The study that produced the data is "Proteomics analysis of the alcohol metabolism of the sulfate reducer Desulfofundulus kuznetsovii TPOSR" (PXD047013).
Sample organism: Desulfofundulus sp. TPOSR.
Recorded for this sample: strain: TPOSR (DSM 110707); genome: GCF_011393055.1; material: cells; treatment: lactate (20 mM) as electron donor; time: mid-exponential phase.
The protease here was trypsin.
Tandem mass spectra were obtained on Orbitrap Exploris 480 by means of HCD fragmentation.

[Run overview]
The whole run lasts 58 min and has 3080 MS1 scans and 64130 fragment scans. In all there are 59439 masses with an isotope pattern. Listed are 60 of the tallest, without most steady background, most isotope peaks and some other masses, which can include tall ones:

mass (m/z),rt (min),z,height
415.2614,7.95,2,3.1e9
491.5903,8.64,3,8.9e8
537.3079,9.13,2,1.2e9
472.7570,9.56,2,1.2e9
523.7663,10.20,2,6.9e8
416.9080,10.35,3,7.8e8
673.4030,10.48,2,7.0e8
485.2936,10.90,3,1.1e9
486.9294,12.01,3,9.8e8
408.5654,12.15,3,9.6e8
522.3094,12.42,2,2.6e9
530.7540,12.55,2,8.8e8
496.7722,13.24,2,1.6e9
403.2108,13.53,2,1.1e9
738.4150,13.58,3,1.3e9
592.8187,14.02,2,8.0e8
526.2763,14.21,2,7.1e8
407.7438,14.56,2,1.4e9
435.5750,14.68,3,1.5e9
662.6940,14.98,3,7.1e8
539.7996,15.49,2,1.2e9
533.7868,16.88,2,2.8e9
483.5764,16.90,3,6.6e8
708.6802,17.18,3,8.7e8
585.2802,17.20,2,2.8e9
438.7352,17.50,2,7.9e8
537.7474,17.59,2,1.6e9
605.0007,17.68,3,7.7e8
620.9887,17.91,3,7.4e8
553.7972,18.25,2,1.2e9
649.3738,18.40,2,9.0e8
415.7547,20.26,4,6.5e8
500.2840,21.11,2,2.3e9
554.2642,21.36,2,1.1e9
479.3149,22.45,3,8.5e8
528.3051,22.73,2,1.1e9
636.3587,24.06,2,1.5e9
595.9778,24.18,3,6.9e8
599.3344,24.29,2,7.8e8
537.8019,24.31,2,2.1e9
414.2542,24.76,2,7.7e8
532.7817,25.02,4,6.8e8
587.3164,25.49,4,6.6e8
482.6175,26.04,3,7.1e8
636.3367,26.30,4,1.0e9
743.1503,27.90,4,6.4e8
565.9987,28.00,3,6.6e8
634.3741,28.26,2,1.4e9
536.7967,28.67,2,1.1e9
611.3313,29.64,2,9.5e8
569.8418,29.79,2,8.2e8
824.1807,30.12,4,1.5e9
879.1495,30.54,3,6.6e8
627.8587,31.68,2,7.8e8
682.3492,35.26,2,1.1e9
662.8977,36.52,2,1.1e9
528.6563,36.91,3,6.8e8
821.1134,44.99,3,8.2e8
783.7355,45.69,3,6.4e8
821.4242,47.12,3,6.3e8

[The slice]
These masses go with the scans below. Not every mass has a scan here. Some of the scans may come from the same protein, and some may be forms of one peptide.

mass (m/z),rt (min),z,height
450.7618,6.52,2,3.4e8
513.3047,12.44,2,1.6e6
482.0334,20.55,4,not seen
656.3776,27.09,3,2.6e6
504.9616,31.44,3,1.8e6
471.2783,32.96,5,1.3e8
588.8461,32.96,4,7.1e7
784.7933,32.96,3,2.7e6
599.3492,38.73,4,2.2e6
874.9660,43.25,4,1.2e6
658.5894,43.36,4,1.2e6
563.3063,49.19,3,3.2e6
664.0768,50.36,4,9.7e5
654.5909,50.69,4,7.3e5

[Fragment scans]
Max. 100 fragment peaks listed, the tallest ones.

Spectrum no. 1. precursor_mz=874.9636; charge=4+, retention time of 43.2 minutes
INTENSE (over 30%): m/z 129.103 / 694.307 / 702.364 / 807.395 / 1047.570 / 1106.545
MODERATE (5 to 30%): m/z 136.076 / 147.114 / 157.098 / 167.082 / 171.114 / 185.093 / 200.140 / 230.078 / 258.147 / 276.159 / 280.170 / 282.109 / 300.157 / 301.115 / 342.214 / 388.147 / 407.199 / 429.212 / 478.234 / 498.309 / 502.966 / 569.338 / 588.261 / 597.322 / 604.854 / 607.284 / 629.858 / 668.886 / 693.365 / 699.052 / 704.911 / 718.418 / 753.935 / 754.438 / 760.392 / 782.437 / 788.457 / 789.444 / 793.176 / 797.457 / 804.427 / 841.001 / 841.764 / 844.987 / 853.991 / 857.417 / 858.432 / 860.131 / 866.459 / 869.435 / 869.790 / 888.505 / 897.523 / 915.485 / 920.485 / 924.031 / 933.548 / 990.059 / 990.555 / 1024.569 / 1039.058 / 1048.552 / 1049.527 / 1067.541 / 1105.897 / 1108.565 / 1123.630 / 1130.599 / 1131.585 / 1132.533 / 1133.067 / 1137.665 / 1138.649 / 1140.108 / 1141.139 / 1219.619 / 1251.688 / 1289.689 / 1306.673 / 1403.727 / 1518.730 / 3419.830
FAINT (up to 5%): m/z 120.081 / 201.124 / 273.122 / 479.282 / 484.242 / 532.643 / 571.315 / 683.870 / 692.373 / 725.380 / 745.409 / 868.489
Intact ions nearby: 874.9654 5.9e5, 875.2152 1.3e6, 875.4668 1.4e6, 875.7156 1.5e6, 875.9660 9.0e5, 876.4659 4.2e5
Ions assigned: y1-H2O = 129.103; y1 = 147.114; internal PS-CO = 157.098; internal PS-H2O = 167.082; internal VA = 171.114; internal PS = 185.093; internal AK = 200.140; internal SI = 201.124; internal ND = 230.078; y2-H2O = 258.147; internal SAN = 273.122; y2 = 276.159; internal IGE = 300.157; internal AND = 301.115; b4 = 342.214; internal SAND = 388.147; y3 = 407.199; y4 = 478.234; b15^3 = 479.282; internal PSIGE = 484.242; b16^3 = 502.966; b12^2 = 569.338; b13^2 = 604.854; y5 = 607.284; b14^2 = 668.886; y13-H2O^2 = 693.365; y6 = 694.307; y13^2 = 702.364; b15^2 = 718.418; b16-NH3^2 = 745.409; b16^2 = 753.935; b16^2+i = 754.438; b17-H2O^2 = 788.457; b17^2 = 797.457; y7 = 807.395; b18-H2O^2 = 844.987; b18^2 = 853.991; b19-H2O^2 = 888.505; b19^2 = 897.523; y8 = 920.485; b20-H2O^2 = 924.031; b21^2 = 990.059; b21^2+i = 990.555; b11 = 1024.569; b22-NH3^2 = 1039.058; b22^2 = 1047.570; y9 = 1049.527; y10 = 1106.545; b24-H2O^2 = 1130.599; b12 = 1137.665; y11 = 1219.619; y12 = 1306.673; y13 = 1403.727; y14 = 1518.730
Peptide matches:
#1 AAAKPVESKAAIAQVASISANDPSIGELISEAMEK | confident, 99%
Source protein: Chaperonin GroEL (groEL, A0A1M6E6S5, Desulfofundulus thermosubterraneus)

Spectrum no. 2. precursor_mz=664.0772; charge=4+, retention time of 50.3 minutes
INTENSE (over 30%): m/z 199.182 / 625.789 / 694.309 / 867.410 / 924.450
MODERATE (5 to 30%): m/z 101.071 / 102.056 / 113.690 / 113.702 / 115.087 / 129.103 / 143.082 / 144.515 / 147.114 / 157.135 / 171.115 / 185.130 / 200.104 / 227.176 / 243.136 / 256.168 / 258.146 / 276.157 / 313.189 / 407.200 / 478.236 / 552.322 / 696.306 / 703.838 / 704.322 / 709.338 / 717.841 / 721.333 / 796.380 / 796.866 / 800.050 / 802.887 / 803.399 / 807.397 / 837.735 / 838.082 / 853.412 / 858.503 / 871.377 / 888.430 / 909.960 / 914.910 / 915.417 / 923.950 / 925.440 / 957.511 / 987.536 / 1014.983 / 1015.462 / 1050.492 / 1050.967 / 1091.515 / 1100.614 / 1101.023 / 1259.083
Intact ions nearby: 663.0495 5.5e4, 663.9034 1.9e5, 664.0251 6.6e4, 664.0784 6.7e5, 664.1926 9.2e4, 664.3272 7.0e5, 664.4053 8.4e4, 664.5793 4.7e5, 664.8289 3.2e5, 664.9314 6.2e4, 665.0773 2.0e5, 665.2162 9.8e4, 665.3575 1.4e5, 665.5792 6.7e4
Ions assigned: Q immonium = 101.071; E immonium = 102.056; a2 = 115.087; y1-H2O = 129.103; b2 = 143.082; y1 = 147.114; b3 = 256.168; y2-H2O = 258.146; y2 = 276.157; internal IAQ = 313.189; y3 = 407.200; y4 = 478.236; y6 = 694.309; y7 = 807.397; y17^2 = 914.910; y17^2+i = 915.417; y19^2 = 1014.983; y20^2 = 1050.492; y21-NH3^2 = 1091.515
Peptide matches:
#1 AAIAQVASISANDPSIGELISEAMEK + a potassium ion in place of a proton (+37.956 Da) (site open) | tentative, 40%
Source protein: Chaperonin GroEL (groEL, A0A1M6E6S5, Desulfofundulus thermosubterraneus), if the peptide is right

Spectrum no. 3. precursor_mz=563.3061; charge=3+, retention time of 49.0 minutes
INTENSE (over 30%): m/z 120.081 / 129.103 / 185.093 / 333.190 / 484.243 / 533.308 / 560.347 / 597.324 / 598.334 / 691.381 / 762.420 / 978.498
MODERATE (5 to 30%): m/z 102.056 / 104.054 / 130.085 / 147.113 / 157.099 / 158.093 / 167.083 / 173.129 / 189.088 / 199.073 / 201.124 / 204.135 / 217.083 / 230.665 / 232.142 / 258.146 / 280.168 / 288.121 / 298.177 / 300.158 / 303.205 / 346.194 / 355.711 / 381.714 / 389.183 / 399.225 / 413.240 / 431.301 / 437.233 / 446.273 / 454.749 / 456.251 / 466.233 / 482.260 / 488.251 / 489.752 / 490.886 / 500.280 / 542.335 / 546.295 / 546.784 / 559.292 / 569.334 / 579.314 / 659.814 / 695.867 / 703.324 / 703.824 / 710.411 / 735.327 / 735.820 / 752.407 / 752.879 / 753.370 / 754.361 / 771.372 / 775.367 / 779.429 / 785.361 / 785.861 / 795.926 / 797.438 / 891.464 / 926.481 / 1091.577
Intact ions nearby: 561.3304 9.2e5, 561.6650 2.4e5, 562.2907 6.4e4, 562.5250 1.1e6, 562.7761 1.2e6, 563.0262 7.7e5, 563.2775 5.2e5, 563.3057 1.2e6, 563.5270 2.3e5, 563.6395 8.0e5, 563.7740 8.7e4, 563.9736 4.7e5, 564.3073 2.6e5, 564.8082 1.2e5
Ions assigned: E immonium = 102.056; M immonium = 104.054; y1-H2O = 129.103; y1-NH3 = 130.085; y1 = 147.113; a2 = 157.099; b2-H2O = 167.083; internal SI-CO = 173.129; b2 = 185.093; internal SE-CO = 189.088; internal SE-H2O = 199.073; internal SI = 201.124; y2 = 204.135; internal SE = 217.083; internal EK = 258.146; b3-H2O = 280.168; internal SEA = 288.121; b3 = 298.177; internal IGE = 300.158; y3 = 303.205; y6^2 = 346.194; y7^2 = 381.714; internal IGEL = 413.240; y4 = 431.301; y8-H2O^2 = 437.233; b5-H2O = 466.233; b5 = 484.243; y9^2 = 489.752; y5-H2O = 542.335; y10^2 = 546.295; y5 = 560.347; a6 = 569.334; b6-H2O = 579.314; b6 = 597.324; y6 = 691.381; y13^2 = 695.867; b7 = 710.411; y14^2 = 752.407; y7 = 762.420; b8-H2O = 779.429; y15^2 = 795.926; b8 = 797.438; y8 = 891.464; b9 = 926.481; y9 = 978.498; y10 = 1091.577
Peptide matches:
#1 PSIGELISEAMEKVGK | confident, 99%
Source protein: Chaperonin GroEL (groEL, A0A1M6E6S5, Desulfofundulus thermosubterraneus)

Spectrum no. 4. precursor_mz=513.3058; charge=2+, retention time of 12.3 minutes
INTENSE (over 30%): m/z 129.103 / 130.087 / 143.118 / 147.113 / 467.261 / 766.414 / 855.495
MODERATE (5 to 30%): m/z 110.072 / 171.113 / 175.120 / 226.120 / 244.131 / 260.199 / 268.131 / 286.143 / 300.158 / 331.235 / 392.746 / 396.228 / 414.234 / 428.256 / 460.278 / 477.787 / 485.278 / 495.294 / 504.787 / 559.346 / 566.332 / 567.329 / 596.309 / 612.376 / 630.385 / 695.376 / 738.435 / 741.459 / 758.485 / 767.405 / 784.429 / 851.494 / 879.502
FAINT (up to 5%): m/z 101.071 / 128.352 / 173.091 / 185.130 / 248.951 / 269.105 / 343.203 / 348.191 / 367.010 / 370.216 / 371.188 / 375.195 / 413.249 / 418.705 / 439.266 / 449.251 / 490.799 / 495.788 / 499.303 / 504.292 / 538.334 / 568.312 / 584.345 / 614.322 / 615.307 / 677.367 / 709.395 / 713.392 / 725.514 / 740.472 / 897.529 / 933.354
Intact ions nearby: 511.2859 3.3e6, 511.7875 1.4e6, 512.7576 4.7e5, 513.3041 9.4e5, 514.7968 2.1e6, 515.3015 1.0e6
Ions assigned: y1-H2O = 129.103; y1-NH3 = 130.087; a2 = 143.118; y1 = 147.113; b2 = 171.113; internal AI = 185.130; internal D[Dehydrated]K = 226.120; y2 = 260.199; b3 = 268.131; internal AVE = 300.158; y3 = 331.235; b7^2 = 348.191; b8-NH3^2 = 375.195; b4 = 396.228; y8^2 = 428.256; a5 = 439.266; b5-H2O = 449.251; y4 = 460.278; b5 = 467.261; y9^2 = 477.787; precursor-H2O^2 = 504.292; precursor-NH3^2 = 504.787; a6 = 538.334; y5 = 559.346; b6 = 566.332; y6-H2O = 612.376; y6 = 630.385; b7-H2O = 677.367; b7 = 695.376; y7-H2O = 740.472; y7-NH3 = 741.459; y7 = 758.485; b8 = 766.414; y8 = 855.495; b9 = 879.502
Peptide matches:
#1 AVD[Dehydrated]KAVEAIK | fairly confident, 90%
Source protein: Chaperonin GroEL (groEL, A0A1M6E6S5, Desulfofundulus thermosubterraneus)

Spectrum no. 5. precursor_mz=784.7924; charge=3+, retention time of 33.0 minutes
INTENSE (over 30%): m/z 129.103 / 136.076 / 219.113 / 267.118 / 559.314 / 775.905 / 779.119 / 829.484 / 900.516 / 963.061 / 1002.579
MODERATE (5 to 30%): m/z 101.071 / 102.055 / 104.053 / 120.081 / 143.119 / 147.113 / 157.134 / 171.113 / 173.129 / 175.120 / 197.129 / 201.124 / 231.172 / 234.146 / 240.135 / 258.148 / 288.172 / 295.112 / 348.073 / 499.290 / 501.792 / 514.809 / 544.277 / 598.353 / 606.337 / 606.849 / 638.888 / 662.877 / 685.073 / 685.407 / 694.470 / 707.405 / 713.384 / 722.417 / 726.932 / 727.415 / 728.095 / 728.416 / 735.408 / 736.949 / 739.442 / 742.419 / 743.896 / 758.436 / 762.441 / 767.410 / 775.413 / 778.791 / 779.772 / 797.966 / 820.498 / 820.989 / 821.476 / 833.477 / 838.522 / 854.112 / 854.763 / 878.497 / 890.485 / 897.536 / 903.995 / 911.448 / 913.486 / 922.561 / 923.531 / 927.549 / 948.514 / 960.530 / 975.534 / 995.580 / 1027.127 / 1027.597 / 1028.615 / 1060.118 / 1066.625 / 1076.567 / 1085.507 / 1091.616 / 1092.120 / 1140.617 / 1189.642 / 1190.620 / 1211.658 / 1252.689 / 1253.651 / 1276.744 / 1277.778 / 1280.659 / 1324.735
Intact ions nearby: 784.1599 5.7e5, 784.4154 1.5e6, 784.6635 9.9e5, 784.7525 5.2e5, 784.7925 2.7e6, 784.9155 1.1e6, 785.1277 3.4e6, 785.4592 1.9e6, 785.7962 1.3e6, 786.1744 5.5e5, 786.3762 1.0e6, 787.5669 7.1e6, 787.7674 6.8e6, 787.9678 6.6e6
Ions assigned: E immonium = 102.055; y1-H2O = 129.103; a2 = 143.119; y1 = 147.113; b2 = 171.113; y2 = 234.146; b5 = 499.290; y10^2 = 514.809; y5 = 559.314; b6 = 598.353; b12^2 = 606.337; b13^2 = 662.877; y20^3 = 685.073; y20^3+i = 685.407; b7 = 713.384; b14^2 = 726.932; y7 = 758.436; b15^2 = 762.441; precursor-H2O^3 = 778.791; precursor-NH3^3 = 779.119; b16^2 = 797.966; y16^2 = 820.498; y8 = 829.484; b17^2 = 833.477; b18^2 = 897.536; y9 = 900.516; y18^2 = 927.549; y19^2 = 963.061; b20^2 = 995.580; y10 = 1028.615; b21^2 = 1060.118; y21^2 = 1091.616; y21^2+i = 1092.120; b11 = 1140.617; b12 = 1211.658; b13 = 1324.735
Peptide matches:
#1 GIEKAVDKAVEAIKAAAKPVESK | confident, 99%
Source protein: Chaperonin GroEL (groEL, A0A1M6E6S5, Desulfofundulus thermosubterraneus)

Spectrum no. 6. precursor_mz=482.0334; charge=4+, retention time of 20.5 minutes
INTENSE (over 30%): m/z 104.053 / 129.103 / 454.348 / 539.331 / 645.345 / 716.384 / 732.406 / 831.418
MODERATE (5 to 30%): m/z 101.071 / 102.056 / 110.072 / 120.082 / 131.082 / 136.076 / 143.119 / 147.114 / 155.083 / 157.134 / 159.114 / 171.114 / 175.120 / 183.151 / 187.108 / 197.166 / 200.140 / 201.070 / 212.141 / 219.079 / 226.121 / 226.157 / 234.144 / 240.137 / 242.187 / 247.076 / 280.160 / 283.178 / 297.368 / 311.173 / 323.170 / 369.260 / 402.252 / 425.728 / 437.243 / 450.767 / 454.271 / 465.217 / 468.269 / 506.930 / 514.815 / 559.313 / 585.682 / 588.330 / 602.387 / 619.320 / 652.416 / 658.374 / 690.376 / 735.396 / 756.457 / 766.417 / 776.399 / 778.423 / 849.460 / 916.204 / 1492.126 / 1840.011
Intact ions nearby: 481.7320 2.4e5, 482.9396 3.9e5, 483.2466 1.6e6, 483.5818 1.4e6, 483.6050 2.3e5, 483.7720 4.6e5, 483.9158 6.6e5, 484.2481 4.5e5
Relative to scan 5, this peptide measures about 427.25 Da lighter. Shared peaks include that scan's y1, y2, y5 and y10^2.
Ions assigned: E immonium = 102.056; y1-H2O = 129.103; a2 = 143.119; y1 = 147.114; b2 = 171.114; y2 = 234.144; y5^2 = 280.160; y9^2 = 450.767; y10^2 = 514.815; y5 = 559.313; y17^3 = 585.682; y15^2 = 756.457; b8-H2O = 766.417
Peptide matches:
#1 AVDKAVEAIKAAAKPVESK | fairly confident, 90%
Source protein: Chaperonin GroEL (groEL, A0A1M6E6S5, Desulfofundulus thermosubterraneus)

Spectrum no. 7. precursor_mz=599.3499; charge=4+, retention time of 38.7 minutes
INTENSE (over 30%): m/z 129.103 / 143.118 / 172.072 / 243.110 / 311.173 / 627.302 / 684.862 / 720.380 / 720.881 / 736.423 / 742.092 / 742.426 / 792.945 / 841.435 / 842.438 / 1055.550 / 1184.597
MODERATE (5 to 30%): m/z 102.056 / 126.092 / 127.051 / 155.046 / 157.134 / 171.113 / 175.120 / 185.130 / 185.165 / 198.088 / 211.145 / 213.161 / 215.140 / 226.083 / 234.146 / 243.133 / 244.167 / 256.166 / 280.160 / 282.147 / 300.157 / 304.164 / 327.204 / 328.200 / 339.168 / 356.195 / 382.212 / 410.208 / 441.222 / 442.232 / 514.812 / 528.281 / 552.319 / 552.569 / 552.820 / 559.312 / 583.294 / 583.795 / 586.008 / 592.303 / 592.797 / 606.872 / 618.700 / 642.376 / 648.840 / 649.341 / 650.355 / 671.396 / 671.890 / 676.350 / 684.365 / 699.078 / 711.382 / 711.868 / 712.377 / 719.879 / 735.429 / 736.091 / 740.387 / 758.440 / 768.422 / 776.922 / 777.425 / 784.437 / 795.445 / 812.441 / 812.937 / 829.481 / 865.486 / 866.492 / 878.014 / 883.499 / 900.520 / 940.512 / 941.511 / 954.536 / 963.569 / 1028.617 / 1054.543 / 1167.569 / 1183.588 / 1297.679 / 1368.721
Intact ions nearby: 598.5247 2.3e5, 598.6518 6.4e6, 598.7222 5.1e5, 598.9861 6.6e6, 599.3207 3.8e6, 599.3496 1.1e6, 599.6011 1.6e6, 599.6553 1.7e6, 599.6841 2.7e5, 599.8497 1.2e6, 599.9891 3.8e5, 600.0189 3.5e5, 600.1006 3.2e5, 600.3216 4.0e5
Against scan 5, the neutral mass is about 42.02 Da heavier. The peaks in common include scan 5's b2, y2, y5, y7, y8, y9, y10 and y10^2. Moved by the same mass, divided by the ion's charge: that scan's y20^3 to 699.078.
Ions assigned: E immonium = 102.056; K(ac)-NH3 immonium = 126.092; y1-H2O = 129.103; a2 = 143.118; b2 = 171.113; y2 = 234.146; y5^2 = 280.160; b3-H2O = 282.147; b3 = 300.157; y10^2 = 514.812; y5 = 559.312; y12^2 = 606.872; y18^3 = 618.700; y19^3 = 642.376; y13^2 = 671.396; y20^3 = 699.078; y21^3 = 742.092; y21^3+i = 742.426; y7 = 758.440; y8 = 829.481; b8-H2O = 865.486; y17^2 = 878.014; b8 = 883.499; y9 = 900.520; b9 = 954.536; y10 = 1028.617
Peptide matches:
#1 GIEK[Acetyl]AVDKAVEAIKAAAKPVESK | fairly confident, 90%
#2 GIEKAVDK[Acetyl]AVEAIKAAAKPVESK | doubtful, 10%
The fragments leave the site open.
Source protein: Chaperonin GroEL (groEL, A0A1M6E6S5, Desulfofundulus thermosubterraneus)

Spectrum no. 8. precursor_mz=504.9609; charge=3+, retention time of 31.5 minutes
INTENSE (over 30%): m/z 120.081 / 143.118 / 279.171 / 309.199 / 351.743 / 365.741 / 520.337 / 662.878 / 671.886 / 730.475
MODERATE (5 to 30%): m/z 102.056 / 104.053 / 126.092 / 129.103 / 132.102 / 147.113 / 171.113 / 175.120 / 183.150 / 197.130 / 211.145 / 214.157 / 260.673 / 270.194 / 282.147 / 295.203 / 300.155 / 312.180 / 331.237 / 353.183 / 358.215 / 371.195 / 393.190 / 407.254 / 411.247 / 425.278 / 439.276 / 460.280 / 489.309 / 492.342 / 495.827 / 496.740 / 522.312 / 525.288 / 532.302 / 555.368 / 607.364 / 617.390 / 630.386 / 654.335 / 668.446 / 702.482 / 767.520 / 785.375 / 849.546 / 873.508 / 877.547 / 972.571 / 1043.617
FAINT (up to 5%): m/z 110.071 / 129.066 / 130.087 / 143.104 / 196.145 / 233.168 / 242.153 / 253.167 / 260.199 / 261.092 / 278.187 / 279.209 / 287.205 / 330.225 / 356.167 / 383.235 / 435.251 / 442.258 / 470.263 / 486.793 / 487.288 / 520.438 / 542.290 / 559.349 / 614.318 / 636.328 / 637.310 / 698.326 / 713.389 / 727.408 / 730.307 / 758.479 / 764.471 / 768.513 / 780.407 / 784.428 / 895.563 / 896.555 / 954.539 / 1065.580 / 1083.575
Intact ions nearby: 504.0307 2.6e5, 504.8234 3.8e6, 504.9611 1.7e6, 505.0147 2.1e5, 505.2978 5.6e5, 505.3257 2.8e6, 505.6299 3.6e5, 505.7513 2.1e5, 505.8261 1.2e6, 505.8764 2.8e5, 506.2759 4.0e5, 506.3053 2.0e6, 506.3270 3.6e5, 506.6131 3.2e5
Relative to scan 7, this peptide measures about 881.51 Da lighter. Recurring here: that scan's b2, b3 and b9. Shifted by that mass: scan 7's y10 to 147.113 (y1 here).
Ions assigned: E immonium = 102.056; K(ac)-NH3 immonium = 126.092; y1-H2O = 129.103; y1-NH3 = 130.087; a2 = 143.118; y1 = 147.113; b2 = 171.113; y2 = 260.199; b3-H2O = 282.147; b3 = 300.155; b6-NH3^2 = 312.180; y3 = 331.237; internal EK[Acetyl]A-H2O = 353.183; internal EK[Acetyl]A = 371.195; y4 = 460.280; b4 = 470.263; y9^2 = 486.793; y10^2 = 522.312; y5 = 559.349; y11^2 = 607.364; y6 = 630.386; y12-H2O^2 = 662.878; y12^2 = 671.886; y7 = 758.479; y8 = 873.508; b9 = 954.539; y9 = 972.571; y10 = 1043.617
Peptide matches:
#1 GIEK[Acetyl]AVDKAVEAIK | confident, 99%
Source protein: Chaperonin GroEL (groEL, A0A1M6E6S5, Desulfofundulus thermosubterraneus)

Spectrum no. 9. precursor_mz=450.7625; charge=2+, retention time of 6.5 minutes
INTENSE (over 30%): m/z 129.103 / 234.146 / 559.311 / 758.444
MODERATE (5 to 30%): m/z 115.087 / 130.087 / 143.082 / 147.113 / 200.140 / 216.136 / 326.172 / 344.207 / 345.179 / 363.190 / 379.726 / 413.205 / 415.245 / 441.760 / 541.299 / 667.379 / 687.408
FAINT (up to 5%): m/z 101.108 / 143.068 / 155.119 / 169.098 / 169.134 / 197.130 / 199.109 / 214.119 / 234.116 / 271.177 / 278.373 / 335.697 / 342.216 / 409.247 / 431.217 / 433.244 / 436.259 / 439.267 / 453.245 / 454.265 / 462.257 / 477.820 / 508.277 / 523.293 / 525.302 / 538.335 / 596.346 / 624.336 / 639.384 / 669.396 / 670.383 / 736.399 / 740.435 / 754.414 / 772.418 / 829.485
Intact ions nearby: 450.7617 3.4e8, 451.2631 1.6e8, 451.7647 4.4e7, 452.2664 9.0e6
Compared with scan 6, the neutral mass is about 1024.59 Da lighter. The peaks in common include that scan's y1, y2 and y5.
Ions assigned: K immonium = 101.108; a2 = 115.087; y1-H2O = 129.103; y1-NH3 = 130.087; b2 = 143.082; y1 = 147.113; internal PV-CO = 169.134; internal PV = 197.130; internal AK = 200.140; b3 = 214.119; y2-H2O = 216.136; y2 = 234.146; internal AAK = 271.177; internal PVE = 326.172; y6-NH3^2 = 335.697; b4 = 342.216; y6^2 = 344.207; y3-H2O = 345.179; y3 = 363.190; y7^2 = 379.726; internal PVES = 413.205; y8^2 = 415.245; b5 = 439.267; precursor-H2O^2 = 441.760; internal KPVE = 454.265; y4 = 462.257; b6 = 538.335; y5-H2O = 541.299; y5 = 559.311; a7 = 639.384; b7 = 667.379; y6-H2O = 669.396; y6-NH3 = 670.383; y6 = 687.408; b8-H2O = 736.399; y7-H2O = 740.435; b8 = 754.414; y7 = 758.444; y8 = 829.485
Peptide matches:
#1 AAAKPVESK | confident, 99%
Source protein: Chaperonin GroEL (groEL, A0A1M6E6S5, Desulfofundulus thermosubterraneus)

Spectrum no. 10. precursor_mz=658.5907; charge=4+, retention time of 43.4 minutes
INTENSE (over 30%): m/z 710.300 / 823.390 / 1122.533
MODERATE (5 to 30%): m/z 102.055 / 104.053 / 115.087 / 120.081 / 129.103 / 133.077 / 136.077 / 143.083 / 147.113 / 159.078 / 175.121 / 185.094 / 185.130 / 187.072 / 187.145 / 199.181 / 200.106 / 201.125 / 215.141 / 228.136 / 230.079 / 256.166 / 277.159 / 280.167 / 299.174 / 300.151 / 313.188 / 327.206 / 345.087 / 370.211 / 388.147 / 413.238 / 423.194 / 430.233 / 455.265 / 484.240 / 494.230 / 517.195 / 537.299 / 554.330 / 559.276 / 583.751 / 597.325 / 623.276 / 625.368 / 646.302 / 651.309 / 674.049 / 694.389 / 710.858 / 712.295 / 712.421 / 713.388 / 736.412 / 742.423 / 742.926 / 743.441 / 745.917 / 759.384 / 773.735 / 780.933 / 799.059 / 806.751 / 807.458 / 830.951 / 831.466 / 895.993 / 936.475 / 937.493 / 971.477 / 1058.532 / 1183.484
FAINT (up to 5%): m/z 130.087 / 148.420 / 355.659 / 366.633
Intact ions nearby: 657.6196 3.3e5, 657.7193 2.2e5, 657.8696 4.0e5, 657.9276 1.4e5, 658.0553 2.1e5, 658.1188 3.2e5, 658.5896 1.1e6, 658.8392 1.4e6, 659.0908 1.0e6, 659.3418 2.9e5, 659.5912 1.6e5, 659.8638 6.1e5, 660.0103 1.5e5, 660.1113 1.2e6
Ions assigned: E immonium = 102.055; M immonium = 104.053; a2 = 115.087; y1-H2O = 129.103; y1-NH3 = 130.087; b2 = 143.083; y1 = 147.113; internal AS = 159.078; internal PS = 185.094; internal AI = 185.130; internal GE = 187.072; internal SI = 201.125; internal QV = 228.136; internal ND = 230.079; b3 = 256.166; internal AQV = 299.174; internal IAQ = 313.188; b4 = 327.206; y6^2 = 355.659; internal AQVA = 370.211; internal SAND = 388.147; internal IGEL = 413.238; y3 = 423.194; y4-CH4SO = 430.233; b5 = 455.265; internal PSIGE = 484.240; y4 = 494.230; b6-NH3 = 537.299; b6 = 554.330; y5-CH4SO = 559.276; internal PSIGEL = 597.325; y5 = 623.276; b7 = 625.368; b8-H2O = 694.389; y6 = 710.300; b9-H2O = 807.458; y7 = 823.390; y8 = 936.475; y10 = 1122.533
Peptide matches:
#1 AAIAQVASISANDPSIGELISEAM[Oxidation]EK | confident, 99%
Source protein: Chaperonin GroEL (groEL, A0A1M6E6S5, Desulfofundulus thermosubterraneus)

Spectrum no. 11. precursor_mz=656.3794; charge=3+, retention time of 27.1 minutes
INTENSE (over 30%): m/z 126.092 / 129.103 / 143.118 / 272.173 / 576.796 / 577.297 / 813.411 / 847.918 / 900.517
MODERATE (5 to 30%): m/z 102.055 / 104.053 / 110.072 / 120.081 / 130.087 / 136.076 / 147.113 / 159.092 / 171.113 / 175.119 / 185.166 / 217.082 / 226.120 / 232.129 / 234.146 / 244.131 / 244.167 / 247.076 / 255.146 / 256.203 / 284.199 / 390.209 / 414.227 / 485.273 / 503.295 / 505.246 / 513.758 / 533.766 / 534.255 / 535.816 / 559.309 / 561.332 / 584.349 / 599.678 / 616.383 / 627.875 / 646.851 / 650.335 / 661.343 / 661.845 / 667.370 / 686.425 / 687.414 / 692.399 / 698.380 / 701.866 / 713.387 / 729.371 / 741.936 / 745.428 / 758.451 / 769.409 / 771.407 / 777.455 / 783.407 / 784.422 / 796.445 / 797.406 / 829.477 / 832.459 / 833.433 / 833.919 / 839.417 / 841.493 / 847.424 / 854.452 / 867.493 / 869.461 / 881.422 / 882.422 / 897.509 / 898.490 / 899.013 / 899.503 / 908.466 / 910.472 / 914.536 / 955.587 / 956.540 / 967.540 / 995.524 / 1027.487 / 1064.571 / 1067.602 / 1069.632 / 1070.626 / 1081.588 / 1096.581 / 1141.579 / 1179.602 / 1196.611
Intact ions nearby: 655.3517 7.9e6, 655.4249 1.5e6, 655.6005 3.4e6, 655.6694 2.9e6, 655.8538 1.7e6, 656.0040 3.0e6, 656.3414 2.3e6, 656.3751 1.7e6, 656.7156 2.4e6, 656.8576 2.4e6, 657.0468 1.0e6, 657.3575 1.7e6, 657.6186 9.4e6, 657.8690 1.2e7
Compared with scan 6, this peptide measures about 42.01 Da heavier. Shared peaks include that scan's b2, y1, y2 and y5. Moved by the same mass, divided by the ion's charge: that scan's y10^2 to 535.816, y15^2 to 777.455, y17^3 to 599.678.
Ions assigned: E immonium = 102.055; K(ac)-NH3 immonium = 126.092; y1-H2O = 129.103; y1-NH3 = 130.087; a2 = 143.118; y1 = 147.113; b2 = 171.113; y2 = 234.146; b5 = 485.273; y10^2 = 535.816; y5 = 559.309; y16^3 = 561.332; b6 = 584.349; y17^3 = 599.678; y12^2 = 627.875; y6 = 687.414; y13^2 = 692.399; b7 = 713.387; y14^2 = 741.936; y7 = 758.451; y15^2 = 777.455; b8 = 784.422; y8 = 829.477; y16^2 = 841.493; b17^2 = 867.493; b9 = 897.509; y17^2 = 899.013; y9 = 900.517; b10 = 1067.602; y10 = 1070.626
Peptide matches:
#1 AVDKAVEAIK[Acetyl]AAAKPVESK | confident, 99%
Source protein: Chaperonin GroEL (groEL, A0A1M6E6S5, Desulfofundulus thermosubterraneus)

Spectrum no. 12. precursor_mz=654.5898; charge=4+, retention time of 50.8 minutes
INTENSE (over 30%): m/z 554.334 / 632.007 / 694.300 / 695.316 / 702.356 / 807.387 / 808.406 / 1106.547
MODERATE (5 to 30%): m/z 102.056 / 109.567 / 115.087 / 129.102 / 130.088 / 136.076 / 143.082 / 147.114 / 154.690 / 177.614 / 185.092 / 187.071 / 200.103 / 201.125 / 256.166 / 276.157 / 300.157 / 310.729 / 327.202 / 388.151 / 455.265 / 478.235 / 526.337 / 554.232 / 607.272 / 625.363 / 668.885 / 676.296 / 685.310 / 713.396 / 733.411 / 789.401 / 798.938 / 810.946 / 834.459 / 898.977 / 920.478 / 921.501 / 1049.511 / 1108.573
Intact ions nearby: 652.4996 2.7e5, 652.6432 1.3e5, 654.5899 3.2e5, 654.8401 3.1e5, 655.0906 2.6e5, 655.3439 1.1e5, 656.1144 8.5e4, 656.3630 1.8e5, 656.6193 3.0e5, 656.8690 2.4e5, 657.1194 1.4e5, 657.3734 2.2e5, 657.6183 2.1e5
Compared with scan 10, this peptide measures about 16.00 Da lighter. Shared peaks include scan 10's b2, b3, b4, b5, b6, b7 and y1. Moved by the same mass: that scan's y4 to 478.235, y5 to 607.272, y6 to 694.300, y7 to 807.387, y8 to 920.478.
Ions assigned: E immonium = 102.056; a2 = 115.087; y1-H2O = 129.102; y1-NH3 = 130.088; b2 = 143.082; y1 = 147.114; internal PS = 185.092; internal GE = 187.071; internal AQ = 200.103; internal SI = 201.125; b3 = 256.166; y2 = 276.157; internal IGE = 300.157; b4 = 327.202; b5 = 455.265; y4 = 478.235; a6 = 526.337; b6 = 554.334; y5 = 607.272; b7 = 625.363; y6-H2O = 676.296; y6 = 694.300; y13^2 = 702.356; y7 = 807.387; y8 = 920.478; y9 = 1049.511; y10 = 1106.547
Peptide matches:
#1 AAIAQVASISANDPSIGELISEAMEK | confident, 99%
Source protein: Chaperonin GroEL (groEL, A0A1M6E6S5, Desulfofundulus thermosubterraneus)

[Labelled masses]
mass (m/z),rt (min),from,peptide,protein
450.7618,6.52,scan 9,AAAKPVESK,groEL
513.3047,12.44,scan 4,AVD[Dehydrated]KAVEAIK,groEL
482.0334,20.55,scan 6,AVDKAVEAIKAAAKPVESK,groEL
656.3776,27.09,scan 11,AVDKAVEAIK[Acetyl]AAAKPVESK,groEL
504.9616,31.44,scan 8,GIEK[Acetyl]AVDKAVEAIK,groEL
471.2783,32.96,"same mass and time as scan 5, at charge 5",GIEKAVDKAVEAIKAAAKPVESK,groEL
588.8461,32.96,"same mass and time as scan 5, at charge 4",GIEKAVDKAVEAIKAAAKPVESK,groEL
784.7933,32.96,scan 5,GIEKAVDKAVEAIKAAAKPVESK,groEL
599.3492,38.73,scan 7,GIEK[Acetyl]AVDKAVEAIKAAAKPVESK (site uncertain),groEL
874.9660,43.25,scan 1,AAAKPVESKAAIAQVASISANDPSIGELISEAMEK,groEL
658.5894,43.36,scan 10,AAIAQVASISANDPSIGELISEAM[Oxidation]EK,groEL
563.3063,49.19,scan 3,PSIGELISEAMEKVGK,groEL
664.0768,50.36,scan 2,AAIAQVASISANDPSIGELISEAMEK with a potassium ion in place of a proton (+37.956 Da) (unlocalised) (only a guess),"groEL, if the peptide is right"
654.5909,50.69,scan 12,AAIAQVASISANDPSIGELISEAMEK,groEL

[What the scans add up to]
- Scans 1, 3, 4, 5, 6, 7, 8, 9, 10, 11 and 12: 8 peptides of Chaperonin GroEL (groEL, A0A1M6E6S5, Desulfofundulus thermosubterraneus). These scans cover residues 119-170 of its 539 residues. Scan 2 may belong here too.